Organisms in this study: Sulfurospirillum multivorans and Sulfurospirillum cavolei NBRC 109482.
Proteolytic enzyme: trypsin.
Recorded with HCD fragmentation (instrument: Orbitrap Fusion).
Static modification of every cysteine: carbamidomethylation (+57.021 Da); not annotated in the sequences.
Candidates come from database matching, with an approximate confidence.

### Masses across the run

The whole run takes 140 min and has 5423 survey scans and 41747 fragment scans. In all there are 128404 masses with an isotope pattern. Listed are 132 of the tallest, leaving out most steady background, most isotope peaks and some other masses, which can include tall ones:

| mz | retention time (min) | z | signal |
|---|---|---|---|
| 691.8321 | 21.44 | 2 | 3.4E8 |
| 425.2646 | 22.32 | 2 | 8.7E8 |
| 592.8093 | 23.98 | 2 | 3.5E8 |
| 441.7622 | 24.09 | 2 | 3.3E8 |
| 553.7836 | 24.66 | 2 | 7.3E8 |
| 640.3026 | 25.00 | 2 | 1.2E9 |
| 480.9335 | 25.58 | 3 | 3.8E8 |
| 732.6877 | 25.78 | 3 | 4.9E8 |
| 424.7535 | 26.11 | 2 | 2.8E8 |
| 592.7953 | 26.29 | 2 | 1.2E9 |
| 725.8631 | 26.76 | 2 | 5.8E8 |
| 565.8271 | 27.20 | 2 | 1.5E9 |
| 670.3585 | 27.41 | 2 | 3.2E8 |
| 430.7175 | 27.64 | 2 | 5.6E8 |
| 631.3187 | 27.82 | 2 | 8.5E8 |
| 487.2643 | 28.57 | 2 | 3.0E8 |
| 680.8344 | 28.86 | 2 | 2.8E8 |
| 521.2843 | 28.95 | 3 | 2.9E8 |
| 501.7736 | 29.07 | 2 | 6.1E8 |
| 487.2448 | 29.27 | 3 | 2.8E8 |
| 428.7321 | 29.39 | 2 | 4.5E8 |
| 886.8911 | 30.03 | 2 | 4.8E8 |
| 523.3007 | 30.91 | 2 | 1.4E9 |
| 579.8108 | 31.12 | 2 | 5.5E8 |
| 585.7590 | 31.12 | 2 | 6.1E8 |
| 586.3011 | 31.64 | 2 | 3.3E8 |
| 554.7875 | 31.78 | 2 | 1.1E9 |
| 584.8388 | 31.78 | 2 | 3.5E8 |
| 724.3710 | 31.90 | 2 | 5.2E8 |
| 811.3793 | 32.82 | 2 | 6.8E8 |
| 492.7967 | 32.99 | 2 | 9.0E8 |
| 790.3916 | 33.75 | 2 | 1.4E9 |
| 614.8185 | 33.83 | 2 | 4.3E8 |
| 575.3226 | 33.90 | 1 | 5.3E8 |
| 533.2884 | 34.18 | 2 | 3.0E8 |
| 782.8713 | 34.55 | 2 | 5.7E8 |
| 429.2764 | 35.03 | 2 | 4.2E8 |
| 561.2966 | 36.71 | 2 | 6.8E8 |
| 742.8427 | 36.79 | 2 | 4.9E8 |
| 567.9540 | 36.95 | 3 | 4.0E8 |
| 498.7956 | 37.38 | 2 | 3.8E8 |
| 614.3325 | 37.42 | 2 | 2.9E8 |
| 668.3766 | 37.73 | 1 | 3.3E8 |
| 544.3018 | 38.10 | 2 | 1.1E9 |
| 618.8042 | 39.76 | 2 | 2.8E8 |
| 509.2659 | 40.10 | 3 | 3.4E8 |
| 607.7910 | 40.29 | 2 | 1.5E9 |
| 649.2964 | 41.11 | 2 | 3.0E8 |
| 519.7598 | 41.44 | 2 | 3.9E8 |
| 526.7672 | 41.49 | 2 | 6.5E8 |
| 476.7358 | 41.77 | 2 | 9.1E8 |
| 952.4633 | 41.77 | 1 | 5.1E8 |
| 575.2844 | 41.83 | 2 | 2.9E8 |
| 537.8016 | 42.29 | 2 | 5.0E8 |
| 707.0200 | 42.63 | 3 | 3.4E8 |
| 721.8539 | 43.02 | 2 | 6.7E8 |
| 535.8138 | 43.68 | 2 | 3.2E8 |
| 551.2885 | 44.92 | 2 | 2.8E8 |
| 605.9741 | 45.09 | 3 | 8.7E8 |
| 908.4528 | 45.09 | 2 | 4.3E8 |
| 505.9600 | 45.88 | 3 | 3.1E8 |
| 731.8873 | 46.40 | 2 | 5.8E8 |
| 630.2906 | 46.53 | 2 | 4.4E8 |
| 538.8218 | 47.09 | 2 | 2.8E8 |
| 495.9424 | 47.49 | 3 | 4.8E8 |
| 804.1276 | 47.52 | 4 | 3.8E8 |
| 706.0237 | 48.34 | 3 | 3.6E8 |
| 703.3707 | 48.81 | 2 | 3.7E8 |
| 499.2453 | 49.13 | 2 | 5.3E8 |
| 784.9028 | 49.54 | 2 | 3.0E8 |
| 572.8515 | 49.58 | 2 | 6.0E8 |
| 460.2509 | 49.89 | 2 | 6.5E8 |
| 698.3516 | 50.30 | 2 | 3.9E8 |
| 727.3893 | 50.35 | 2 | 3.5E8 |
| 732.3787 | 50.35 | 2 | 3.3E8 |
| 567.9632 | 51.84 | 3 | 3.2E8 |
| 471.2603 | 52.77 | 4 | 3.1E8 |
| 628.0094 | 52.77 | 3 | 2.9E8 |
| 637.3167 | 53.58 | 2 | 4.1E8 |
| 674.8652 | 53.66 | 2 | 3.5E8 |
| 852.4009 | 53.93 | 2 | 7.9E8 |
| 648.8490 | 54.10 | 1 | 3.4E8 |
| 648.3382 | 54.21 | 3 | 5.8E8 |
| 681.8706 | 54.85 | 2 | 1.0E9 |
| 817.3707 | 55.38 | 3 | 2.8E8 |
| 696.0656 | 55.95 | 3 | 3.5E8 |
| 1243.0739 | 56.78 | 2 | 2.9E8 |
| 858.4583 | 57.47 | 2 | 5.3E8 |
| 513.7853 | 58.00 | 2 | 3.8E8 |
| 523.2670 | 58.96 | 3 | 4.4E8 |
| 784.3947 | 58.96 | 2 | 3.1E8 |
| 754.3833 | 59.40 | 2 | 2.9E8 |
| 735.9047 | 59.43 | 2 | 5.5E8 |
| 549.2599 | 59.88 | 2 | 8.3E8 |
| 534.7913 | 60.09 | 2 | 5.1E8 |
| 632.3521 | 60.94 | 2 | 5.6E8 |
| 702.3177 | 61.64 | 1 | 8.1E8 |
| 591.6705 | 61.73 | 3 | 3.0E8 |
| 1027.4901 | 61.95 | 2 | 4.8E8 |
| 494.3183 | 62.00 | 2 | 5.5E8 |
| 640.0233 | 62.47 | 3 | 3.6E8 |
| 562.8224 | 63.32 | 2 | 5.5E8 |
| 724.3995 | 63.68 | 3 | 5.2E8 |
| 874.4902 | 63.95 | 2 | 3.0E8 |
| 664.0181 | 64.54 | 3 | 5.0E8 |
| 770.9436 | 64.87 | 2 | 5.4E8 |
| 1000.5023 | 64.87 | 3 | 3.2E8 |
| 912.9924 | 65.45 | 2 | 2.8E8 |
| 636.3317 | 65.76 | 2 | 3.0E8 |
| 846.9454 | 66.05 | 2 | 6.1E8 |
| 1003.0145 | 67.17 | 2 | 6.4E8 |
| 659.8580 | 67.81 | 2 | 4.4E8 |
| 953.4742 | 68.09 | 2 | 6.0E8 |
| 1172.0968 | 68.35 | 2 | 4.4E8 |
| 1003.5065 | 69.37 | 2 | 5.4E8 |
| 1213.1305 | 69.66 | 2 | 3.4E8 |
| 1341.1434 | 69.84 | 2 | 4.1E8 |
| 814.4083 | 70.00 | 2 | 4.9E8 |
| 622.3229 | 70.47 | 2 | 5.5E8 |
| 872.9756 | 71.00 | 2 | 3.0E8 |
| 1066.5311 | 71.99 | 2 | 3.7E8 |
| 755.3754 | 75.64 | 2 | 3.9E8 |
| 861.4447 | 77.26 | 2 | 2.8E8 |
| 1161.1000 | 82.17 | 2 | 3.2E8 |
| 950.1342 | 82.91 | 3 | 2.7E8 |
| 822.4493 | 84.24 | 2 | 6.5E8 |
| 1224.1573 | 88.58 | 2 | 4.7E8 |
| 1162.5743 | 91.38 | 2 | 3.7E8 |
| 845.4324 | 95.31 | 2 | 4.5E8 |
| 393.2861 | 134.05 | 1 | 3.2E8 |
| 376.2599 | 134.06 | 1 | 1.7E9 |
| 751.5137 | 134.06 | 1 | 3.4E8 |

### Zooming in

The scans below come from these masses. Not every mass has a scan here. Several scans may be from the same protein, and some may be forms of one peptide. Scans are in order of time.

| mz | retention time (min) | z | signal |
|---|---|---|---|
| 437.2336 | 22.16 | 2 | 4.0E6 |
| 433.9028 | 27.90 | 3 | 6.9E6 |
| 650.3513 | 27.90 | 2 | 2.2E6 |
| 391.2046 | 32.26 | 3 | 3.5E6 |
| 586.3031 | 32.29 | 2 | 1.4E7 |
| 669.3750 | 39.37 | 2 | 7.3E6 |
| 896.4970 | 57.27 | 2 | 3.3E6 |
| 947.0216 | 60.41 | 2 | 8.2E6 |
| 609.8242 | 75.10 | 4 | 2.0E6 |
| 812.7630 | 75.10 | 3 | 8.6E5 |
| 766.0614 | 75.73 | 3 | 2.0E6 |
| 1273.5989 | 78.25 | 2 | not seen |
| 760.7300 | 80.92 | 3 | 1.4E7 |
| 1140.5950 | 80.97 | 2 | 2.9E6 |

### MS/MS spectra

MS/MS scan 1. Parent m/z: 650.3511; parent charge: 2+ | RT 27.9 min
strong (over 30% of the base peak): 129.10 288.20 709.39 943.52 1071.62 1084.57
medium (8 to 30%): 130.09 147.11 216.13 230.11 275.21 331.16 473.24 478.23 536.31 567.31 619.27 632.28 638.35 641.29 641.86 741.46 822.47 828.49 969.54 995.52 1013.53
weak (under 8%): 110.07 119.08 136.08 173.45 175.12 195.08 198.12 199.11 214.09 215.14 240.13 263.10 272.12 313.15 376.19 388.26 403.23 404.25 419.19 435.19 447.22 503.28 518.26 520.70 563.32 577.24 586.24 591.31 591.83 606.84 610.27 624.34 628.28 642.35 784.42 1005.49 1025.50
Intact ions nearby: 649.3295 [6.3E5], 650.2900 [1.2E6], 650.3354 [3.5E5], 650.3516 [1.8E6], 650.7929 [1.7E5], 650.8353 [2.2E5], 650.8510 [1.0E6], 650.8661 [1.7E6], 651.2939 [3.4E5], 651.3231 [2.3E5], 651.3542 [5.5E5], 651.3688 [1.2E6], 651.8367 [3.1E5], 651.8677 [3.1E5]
Best candidate: SKDFIAAYEKK (confidence 99%)
Source protein: Branched-chain amino acid binding protein, LivJ-like (SMUL_2131, A0AA86AN70)
Assigned peaks: y1-H2O 129.10, y1-NH3 130.09, Y immonium 136.08, y1 147.11, b2-H2O 198.12, b2-NH3 199.11, b2 216.13, y2 275.21, b3-H2O 313.15, b3 331.16, internal DFI 376.19, y7-NH3++ 403.23, y3 404.25, internal AAYE 435.19, internal DFIA 447.22, b4 478.23, a5 563.32, y4 567.31, b5 591.31, y10++ 606.84, y5 638.35, y6 709.39, y7 822.47, y8 969.54, b9 1025.50, y9 1084.57
Probably co-isolated: TQKDSPLKDLR/2 at m/z 650.86, with y1 175.12, b2 230.11, y2 288.20, b4 473.24, y6 741.46, y7 828.49, y8 943.52, b9 1013.53, y9 1071.62

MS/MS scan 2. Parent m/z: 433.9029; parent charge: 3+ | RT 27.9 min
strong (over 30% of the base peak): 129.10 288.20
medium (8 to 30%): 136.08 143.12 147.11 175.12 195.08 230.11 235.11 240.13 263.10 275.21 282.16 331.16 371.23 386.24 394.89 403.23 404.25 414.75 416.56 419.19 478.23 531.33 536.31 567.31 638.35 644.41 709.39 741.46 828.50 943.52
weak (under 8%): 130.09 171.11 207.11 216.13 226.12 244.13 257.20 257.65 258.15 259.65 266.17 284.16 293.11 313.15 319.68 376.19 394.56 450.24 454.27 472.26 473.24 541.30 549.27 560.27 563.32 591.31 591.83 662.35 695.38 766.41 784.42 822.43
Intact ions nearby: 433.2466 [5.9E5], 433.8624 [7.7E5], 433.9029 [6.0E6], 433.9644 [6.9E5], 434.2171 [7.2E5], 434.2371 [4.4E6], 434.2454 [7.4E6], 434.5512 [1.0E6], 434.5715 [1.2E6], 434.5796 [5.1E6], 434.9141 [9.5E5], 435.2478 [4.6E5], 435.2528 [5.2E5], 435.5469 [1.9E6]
The same neutral mass as scan 1, at another charge and at about the same time. Recurring here: that scan's b4, b5, y1, y2, y3, y4, y5 and y6.
Best candidate: SKDFIAAYEKK (confidence 99%)
Source protein: Branched-chain amino acid binding protein, LivJ-like (SMUL_2131, A0AA86AN70)
Assigned peaks: y1-H2O 129.10, y1-NH3 130.09, Y immonium 136.08, y1 147.11, b2 216.13, y2-H2O 257.20, y2 275.21, y4++ 284.16, b3-H2O 313.15, y5++ 319.68, b3 331.16, internal DFI 376.19, y3-H2O 386.24, y7-NH3++ 403.23, y3 404.25, a4 450.24, b4 478.23, a5 563.32, y4 567.31, b5 591.31, y5 638.35, b6 662.35, y6 709.39
Probably co-isolated: TQKDSPLKDLR/3 at m/z 434.25, with y1 175.12, b2 230.11, y2 288.20, b4 473.24, y4 531.33, b5 560.27, y5 644.41, y6 741.46, y7 828.50, y8 943.52

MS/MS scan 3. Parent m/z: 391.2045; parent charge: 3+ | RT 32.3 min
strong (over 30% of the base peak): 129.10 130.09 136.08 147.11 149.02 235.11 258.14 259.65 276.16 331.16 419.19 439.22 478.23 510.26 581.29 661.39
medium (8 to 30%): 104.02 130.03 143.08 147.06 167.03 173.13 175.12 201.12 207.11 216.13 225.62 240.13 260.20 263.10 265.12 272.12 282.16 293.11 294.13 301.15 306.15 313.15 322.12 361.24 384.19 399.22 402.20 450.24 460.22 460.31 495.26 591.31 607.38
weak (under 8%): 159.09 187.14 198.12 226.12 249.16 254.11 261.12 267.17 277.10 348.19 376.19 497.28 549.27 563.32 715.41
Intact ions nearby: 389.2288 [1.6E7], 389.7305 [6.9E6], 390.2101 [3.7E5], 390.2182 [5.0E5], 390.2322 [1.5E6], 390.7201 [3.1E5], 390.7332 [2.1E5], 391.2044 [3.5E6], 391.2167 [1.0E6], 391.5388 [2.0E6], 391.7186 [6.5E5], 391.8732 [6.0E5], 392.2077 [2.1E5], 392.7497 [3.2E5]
Relative to scan 2, this peptide measures about 128.10 Da lighter. Shared peaks include scan 2's b2, b3, b4, b5 and y1. Shifted by that mass: that scan's y3 to 276.16 (y2 here), y4 to 439.22 (y3 here), y5 to 510.26 (y4 here), y6 to 581.29 (y5 here).
Best candidate: SKDFIAAYEK (confidence 99%)
Source protein: Branched-chain amino acid binding protein, LivJ-like (SMUL_2131, A0AA86AN70)
Assigned peaks: y1-H2O 129.10, y1-NH3 130.09, Y immonium 136.08, internal AA 143.08, y1 147.11, b2-H2O 198.12, internal AY-CO 207.11, b2 216.13, internal AY 235.11, y2-H2O 258.14, internal DF 263.10, internal YE-CO 265.12, y2 276.16, internal YE 293.11, internal AAY 306.15, b3-H2O 313.15, b3 331.16, internal DFI 376.19, y3 439.22, a4 450.24, b4-H2O 460.22, b4 478.23, y4 510.26, a5 563.32, y5 581.29, b5 591.31

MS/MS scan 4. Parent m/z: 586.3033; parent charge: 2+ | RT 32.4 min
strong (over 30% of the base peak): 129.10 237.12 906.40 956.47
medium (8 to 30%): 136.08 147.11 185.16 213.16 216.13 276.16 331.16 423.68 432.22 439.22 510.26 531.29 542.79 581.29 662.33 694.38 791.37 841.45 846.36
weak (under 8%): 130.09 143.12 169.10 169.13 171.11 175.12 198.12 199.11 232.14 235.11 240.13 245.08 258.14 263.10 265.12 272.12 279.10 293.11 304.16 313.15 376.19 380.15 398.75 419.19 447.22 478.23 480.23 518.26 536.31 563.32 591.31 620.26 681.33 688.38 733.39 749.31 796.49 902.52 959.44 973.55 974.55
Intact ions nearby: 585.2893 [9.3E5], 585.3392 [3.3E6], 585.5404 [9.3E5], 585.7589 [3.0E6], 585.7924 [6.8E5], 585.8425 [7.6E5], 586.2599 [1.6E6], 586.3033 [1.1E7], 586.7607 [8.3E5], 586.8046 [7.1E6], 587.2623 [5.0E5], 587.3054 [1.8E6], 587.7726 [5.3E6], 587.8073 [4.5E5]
Same neutral mass as scan 3, at another charge and at about the same time. The peaks in common include that scan's b3, b4, b5, y1, y2, y3, y4 and y5.
Best candidate: SKDFIAAYEK (confidence 99%)
Source protein: Branched-chain amino acid binding protein, LivJ-like (SMUL_2131, A0AA86AN70)
Assigned peaks: y1-H2O 129.10, y1-NH3 130.09, Y immonium 136.08, y1 147.11, b2-H2O 198.12, b2-NH3 199.11, b2 216.13, internal AY 235.11, y2-H2O 258.14, internal DF 263.10, internal YE-CO 265.12, y2 276.16, internal YE 293.11, b3-H2O 313.15, b3 331.16, internal DFI 376.19, y3 439.22, internal DFIA 447.22, b4 478.23, y4 510.26, y9++ 542.79, a5 563.32, y5 581.29, b5 591.31, y6 694.38, b7 733.39, y7 841.45, y8 956.47
Probably co-isolated: IVLPESNDER/2 at m/z 586.30, with y1 175.12, b2 213.16, y2 304.16, y5 620.26, y6 749.31, y7 846.36, y8 959.44

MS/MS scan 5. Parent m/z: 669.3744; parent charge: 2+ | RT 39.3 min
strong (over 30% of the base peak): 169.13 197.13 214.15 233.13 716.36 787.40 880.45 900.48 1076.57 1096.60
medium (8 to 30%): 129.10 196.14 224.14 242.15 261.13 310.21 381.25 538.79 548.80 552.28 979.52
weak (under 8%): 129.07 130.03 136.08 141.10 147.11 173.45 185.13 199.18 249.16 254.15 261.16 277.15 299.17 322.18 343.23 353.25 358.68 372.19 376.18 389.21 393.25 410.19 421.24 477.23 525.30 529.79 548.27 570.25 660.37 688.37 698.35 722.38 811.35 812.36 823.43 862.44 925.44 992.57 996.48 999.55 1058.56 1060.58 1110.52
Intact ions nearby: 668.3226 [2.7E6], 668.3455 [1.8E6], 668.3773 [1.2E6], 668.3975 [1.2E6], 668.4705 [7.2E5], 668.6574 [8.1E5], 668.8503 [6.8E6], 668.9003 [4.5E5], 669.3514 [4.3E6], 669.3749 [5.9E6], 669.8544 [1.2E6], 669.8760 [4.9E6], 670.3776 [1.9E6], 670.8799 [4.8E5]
Best candidate: QIPVIAPAATNDK (confidence 99%)
Source protein: Branched-chain amino acid binding protein, LivJ-like (SMUL_2131, A0AA86AN70)
Assigned peaks: y1-H2O 129.10, y1 147.11, a2 214.15, b2-H2O 224.14, b2 242.15, internal IPV 310.21, b3-NH3 322.18, y7++ 358.68, y3 376.18, internal PVIA 381.25, b4-NH3 421.24, y4 477.23, y5 548.27, y11++ 548.80, internal PAATND 570.25, prec-H2O++ 660.37, y7-H2O 698.35, y7 716.36, y8 787.40, y9 900.48, y10 999.55, y11 1096.60
Probably co-isolated: M[Oxidation]IPVGTGLYQNK/2 at m/z 668.85, with b2 261.13, y2 261.16, y3 389.21, y4 552.28, y6 722.38, y7 823.43, y8 880.45, y9 979.52, y10 1076.57

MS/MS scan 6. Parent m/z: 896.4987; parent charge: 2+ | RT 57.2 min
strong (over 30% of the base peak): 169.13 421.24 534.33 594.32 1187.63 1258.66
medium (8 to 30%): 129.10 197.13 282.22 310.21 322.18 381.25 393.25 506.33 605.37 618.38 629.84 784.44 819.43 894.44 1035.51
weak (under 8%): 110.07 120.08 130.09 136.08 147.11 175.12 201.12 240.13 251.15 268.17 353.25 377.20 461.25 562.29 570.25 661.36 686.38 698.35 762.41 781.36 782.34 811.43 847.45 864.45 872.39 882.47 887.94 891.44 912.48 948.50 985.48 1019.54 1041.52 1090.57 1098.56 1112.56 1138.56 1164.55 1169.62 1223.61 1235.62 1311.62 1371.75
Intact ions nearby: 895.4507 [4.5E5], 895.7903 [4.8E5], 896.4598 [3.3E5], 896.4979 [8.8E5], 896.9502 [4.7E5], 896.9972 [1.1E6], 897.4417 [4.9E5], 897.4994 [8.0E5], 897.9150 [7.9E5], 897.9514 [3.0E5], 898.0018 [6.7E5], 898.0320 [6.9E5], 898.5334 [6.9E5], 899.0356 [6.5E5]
Best candidate: [Gln->pyro-Glu]-QIPVIAPAATNDKLTEK (confidence 99%)
Source protein: Branched-chain amino acid binding protein, LivJ-like (SMUL_2131, A0AA86AN70)
Assigned peaks: y1-H2O 129.10, y1-NH3 130.09, y1 147.11, a2 197.13, internal APA 240.13, internal IPV 310.21, b3 322.18, y3 377.20, internal PVIA 381.25, a4 393.25, b4 421.24, a5 506.33, b5 534.33, internal PAATND 570.25, y11++ 594.32, b6 605.37, y5 618.38, y12++ 629.84, y13++ 686.38, y15++ 784.44, y7 847.45, y8 948.50, y9 1019.54, y10 1090.57, y11-H2O 1169.62, y11 1187.63, y12 1258.66, y13 1371.75

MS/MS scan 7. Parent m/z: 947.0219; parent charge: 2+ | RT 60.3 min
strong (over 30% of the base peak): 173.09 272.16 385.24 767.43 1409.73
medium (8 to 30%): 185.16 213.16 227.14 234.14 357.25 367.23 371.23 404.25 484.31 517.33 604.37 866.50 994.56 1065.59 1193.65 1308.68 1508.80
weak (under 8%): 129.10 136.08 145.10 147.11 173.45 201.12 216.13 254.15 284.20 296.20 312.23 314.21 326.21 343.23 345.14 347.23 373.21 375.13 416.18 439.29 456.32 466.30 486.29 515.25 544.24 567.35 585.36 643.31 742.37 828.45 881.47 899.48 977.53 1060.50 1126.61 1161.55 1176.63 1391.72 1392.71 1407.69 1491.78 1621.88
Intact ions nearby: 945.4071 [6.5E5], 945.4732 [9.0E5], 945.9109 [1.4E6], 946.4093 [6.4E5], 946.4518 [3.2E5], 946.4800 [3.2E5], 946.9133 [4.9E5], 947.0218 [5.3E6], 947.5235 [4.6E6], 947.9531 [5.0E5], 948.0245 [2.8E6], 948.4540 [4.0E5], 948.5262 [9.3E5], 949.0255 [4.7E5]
Best candidate: TAVIVTDQAQVYSLGLSK (confidence 99%)
Source protein: Branched-chain amino acid binding protein, LivJ-like (SMUL_2131, A0AA86AN70)
Assigned peaks: y1-H2O 129.10, Y immonium 136.08, a2 145.10, y1 147.11, b2 173.09, internal VI-CO 185.16, internal VT 201.12, internal VI 213.16, y2-H2O 216.13, y2 234.14, b3-H2O 254.15, b3 272.16, internal AVI 284.20, internal IVT-H2O 296.20, internal VIV 312.23, internal IVT 314.21, internal TDQ 345.14, y3 347.23, a4 357.25, b4-H2O 367.23, internal SLGL 371.23, b4 385.24, y4 404.25, internal TDQA 416.18, a5 456.32, b5-H2O 466.30, b5 484.31, y5 517.33, b6-H2O 567.35, b6 585.36, y6 604.37, y7 767.43, b8 828.45, y8 866.50, b9-H2O 881.47, b9 899.48, y9-NH3 977.53, y9 994.56, y10 1065.59, b11 1126.61, y11-NH3 1176.63, y11 1193.65, y12 1308.68, y13-H2O 1391.72, y13-NH3 1392.71, y13 1409.73, y14-NH3 1491.78, y14 1508.80, y15 1621.88

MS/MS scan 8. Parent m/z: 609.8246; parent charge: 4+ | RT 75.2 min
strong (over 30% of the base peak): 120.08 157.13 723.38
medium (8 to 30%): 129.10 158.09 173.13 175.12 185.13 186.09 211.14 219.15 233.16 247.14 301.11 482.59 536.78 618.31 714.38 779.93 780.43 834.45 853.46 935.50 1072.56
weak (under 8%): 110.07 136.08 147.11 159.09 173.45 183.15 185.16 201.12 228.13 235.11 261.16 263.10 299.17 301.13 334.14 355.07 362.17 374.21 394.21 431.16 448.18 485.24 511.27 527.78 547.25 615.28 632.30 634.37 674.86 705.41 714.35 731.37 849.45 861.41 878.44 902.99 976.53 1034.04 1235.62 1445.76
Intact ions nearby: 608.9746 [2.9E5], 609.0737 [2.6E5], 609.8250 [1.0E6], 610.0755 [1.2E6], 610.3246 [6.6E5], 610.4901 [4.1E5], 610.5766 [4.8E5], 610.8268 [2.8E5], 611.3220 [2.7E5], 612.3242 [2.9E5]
Best candidate: ALNADFVFLPLYHTEASMIKR (confidence 99%)
Source protein: Branched-chain amino acid binding protein, LivJ-like (SMUL_2131, A0AA86AN70)
Assigned peaks: H immonium 110.07, F immonium 120.08, Y immonium 136.08, a2 157.13, y1-NH3 158.09, y1 175.12, internal LP-CO 183.15, b2 185.13, internal NA 186.09, internal LP 211.14, internal FV-CO 219.15, internal LN 228.13, internal FL-CO 233.16, internal DF-CO 235.11, internal FV 247.14, internal FL 261.16, internal DF 263.10, b3 299.17, internal NAD 301.11, internal YH 301.13, internal ADF 334.14, internal DFV 362.17, internal PLY 374.21, internal FVF 394.21, internal NADF 448.18, y12+++ 482.59, b5 485.24, internal PLYH 511.27, y9-H2O++ 527.78, y9++ 536.78, b6-NH3 615.28, y10++ 618.31, b6 632.30, y5 634.37, y11++ 674.86, y6 705.41, b7-NH3 714.35, y12-H2O++ 714.38, y12++ 723.38, b7 731.37, y13++ 779.93, y13++ isotope 780.43, y7 834.45, y14++ 853.46, b8-NH3 861.41, b8 878.44, y15++ 902.99, y8 935.50, y16++ 976.53, y17++ 1034.04, y9 1072.56, y10 1235.62, y12 1445.76

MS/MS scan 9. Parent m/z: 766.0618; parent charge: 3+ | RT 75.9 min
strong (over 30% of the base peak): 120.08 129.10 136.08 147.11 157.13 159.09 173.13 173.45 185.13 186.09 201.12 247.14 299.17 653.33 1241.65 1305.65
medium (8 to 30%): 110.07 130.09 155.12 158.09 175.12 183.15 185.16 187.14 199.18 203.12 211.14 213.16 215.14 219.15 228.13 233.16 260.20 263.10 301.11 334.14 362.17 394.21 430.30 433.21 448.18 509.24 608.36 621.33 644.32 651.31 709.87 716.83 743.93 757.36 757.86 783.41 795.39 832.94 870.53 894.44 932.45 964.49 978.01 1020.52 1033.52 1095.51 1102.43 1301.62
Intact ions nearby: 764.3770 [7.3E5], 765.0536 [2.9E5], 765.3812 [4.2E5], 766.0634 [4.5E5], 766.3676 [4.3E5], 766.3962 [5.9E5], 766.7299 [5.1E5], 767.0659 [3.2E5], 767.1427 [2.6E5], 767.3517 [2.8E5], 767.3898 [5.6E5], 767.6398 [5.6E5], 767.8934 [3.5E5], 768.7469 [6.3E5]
Against scan 8, this peptide measures about 140.11 Da lighter. Recurring here: that scan's b2 and b3. Moved by the same mass, divided by the ion's charge: scan 8's y8 to 795.39 (y7 here), y9 to 932.45 (y8 here), y10 to 1095.51 (y9 here), y12 to 1305.65 (y11 here), y12++ to 653.33 (y11++ here).
Best candidate: ALNADFVFLPLYHTEASM[Oxidation]IK (confidence 99%)
Source protein: Branched-chain amino acid binding protein, LivJ-like (SMUL_2131, A0AA86AN70)
Assigned peaks: H immonium 110.07, F immonium 120.08, y1-H2O 129.10, y1-NH3 130.09, Y immonium 136.08, y1 147.11, a2 157.13, internal NA-CO 158.09, internal LP-CO 183.15, b2 185.13, internal NA 186.09, internal LP 211.14, internal FV-CO 219.15, internal LN 228.13, internal FV 247.14, y2 260.20, internal DF 263.10, b3 299.17, internal NAD 301.11, internal ADF 334.14, internal DFV 362.17, internal FVF 394.21, internal ADFV 433.21, internal NADF 448.18, internal DFVF 509.24, y11-CH4SO++ 621.33, y11-H2O++ 644.32, y11++ 653.33, y12++ 709.87, y13++ 783.41, y7 795.39, y14++ 832.94, y8 932.45, y9 1095.51, y11-CH4SO 1241.65, y11 1305.65

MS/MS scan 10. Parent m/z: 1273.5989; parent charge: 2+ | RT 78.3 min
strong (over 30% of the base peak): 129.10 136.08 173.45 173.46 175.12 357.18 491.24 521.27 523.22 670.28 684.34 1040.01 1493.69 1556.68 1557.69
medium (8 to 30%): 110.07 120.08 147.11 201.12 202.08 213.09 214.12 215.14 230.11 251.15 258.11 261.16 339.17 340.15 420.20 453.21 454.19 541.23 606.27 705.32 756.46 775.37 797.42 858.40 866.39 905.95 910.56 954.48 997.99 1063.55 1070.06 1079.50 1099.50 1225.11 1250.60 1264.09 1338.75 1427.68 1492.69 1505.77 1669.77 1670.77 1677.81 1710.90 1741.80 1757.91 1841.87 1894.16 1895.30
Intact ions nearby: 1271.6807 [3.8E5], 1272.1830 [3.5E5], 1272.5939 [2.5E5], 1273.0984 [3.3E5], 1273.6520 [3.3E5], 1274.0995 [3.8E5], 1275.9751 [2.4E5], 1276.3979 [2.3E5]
Best candidate: KELNSFTALGADAYNVM[Oxidation]VDAMNR (confidence 60%)
Source protein: Branched-chain amino acid binding protein, LivJ-like (SMUL_2131, A0AA86AN70), if the peptide is right
Assigned peaks: F immonium 120.08, Y immonium 136.08, y1 175.12, y3 420.20, y4 491.24, y5 606.27, y20-H2O++ 1079.50, b16-NH3 1677.81, b17 1841.87

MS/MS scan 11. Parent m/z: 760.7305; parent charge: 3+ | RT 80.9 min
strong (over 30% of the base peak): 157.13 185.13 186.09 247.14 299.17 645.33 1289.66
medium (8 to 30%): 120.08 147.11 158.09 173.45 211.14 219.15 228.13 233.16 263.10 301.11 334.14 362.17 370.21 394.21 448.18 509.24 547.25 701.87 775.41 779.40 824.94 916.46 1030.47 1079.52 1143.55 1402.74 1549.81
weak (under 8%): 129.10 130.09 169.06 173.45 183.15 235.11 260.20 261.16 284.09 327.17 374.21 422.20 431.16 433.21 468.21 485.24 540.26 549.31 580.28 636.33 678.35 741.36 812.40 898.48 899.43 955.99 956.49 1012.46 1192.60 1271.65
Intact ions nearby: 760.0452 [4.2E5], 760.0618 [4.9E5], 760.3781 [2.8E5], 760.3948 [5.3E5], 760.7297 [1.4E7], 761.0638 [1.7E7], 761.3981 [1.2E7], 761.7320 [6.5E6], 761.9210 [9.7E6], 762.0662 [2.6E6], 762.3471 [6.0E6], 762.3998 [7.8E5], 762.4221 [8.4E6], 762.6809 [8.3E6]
Against scan 9, the neutral mass is about 15.99 Da lighter. Recurring here: that scan's b2, b3, y1 and y2. Moved by the same mass, divided by the ion's charge: scan 9's y7 to 779.40, y8 to 916.46, y9 to 1079.52, y11 to 1289.66, y11++ to 645.33.
Best candidate: ALNADFVFLPLYHTEASMIK (confidence 99%)
Source protein: Branched-chain amino acid binding protein, LivJ-like (SMUL_2131, A0AA86AN70)
Assigned peaks: F immonium 120.08, y1-H2O 129.10, y1-NH3 130.09, y1 147.11, a2 157.13, internal NA-CO 158.09, internal LP-CO 183.15, b2 185.13, internal NA 186.09, internal LP 211.14, internal FV-CO 219.15, internal LN 228.13, internal FL-CO 233.16, internal DF-CO 235.11, internal FV 247.14, y2 260.20, internal FL 261.16, internal DF 263.10, b3 299.17, internal NAD 301.11, internal ADF 334.14, internal DFV 362.17, b4 370.21, y3-NH3 374.21, internal FVF 394.21, internal ADFV 433.21, internal NADF 448.18, b5-NH3 468.21, b5 485.24, internal DFVF 509.24, y9++ 540.26, y5 549.31, y11-H2O++ 636.33, y11++ 645.33, y6 678.35, y12++ 701.87, internal PLYHTE 741.36, y13++ 775.41, y7 779.40, y14++ 824.94, y15++ 898.48, y8-NH3 899.43, y8 916.46, y16++ 955.99, y16++ isotope 956.49, y9 1079.52, y10 1192.60, y11-H2O 1271.65, y11 1289.66, y12 1402.74, y13 1549.81

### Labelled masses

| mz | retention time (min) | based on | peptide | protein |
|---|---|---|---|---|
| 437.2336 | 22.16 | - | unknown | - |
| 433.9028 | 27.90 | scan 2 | SKDFIAAYEKK | Branched-chain amino acid binding protein, LivJ-like (A0AA86AN70) |
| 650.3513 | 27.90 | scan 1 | SKDFIAAYEKK | Branched-chain amino acid binding protein, LivJ-like (A0AA86AN70) |
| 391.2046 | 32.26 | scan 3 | SKDFIAAYEK | Branched-chain amino acid binding protein, LivJ-like (A0AA86AN70) |
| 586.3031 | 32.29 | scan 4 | SKDFIAAYEK | Branched-chain amino acid binding protein, LivJ-like (A0AA86AN70) |
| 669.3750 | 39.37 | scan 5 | QIPVIAPAATNDK | Branched-chain amino acid binding protein, LivJ-like (A0AA86AN70) |
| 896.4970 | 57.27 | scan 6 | [Gln->pyro-Glu]-QIPVIAPAATNDKLTEK | Branched-chain amino acid binding protein, LivJ-like (A0AA86AN70) |
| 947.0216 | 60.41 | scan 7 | TAVIVTDQAQVYSLGLSK | Branched-chain amino acid binding protein, LivJ-like (A0AA86AN70) |
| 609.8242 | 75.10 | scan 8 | ALNADFVFLPLYHTEASMIKR | Branched-chain amino acid binding protein, LivJ-like (A0AA86AN70) |
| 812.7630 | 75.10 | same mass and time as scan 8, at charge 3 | ALNADFVFLPLYHTEASMIKR | Branched-chain amino acid binding protein, LivJ-like (A0AA86AN70) |
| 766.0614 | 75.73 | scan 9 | ALNADFVFLPLYHTEASM[Oxidation]IK | Branched-chain amino acid binding protein, LivJ-like (A0AA86AN70) |
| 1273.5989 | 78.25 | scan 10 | KELNSFTALGADAYNVM[Oxidation]VDAMNR (uncertain) | Branched-chain amino acid binding protein, LivJ-like (A0AA86AN70), if the peptide is right |
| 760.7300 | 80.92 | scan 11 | ALNADFVFLPLYHTEASMIK | Branched-chain amino acid binding protein, LivJ-like (A0AA86AN70) |
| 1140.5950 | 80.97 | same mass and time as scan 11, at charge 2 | ALNADFVFLPLYHTEASMIK | Branched-chain amino acid binding protein, LivJ-like (A0AA86AN70) |

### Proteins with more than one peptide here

- Scans 1, 2, 3, 4, 5, 6, 7, 8, 9 and 11: 7 peptides of Branched-chain amino acid binding protein, LivJ-like (SMUL_2131, A0AA86AN70). These scans cover residues 112-128, 158-175, 210-230 and 279-289 of its 372 residues. Scan 10 may belong here too.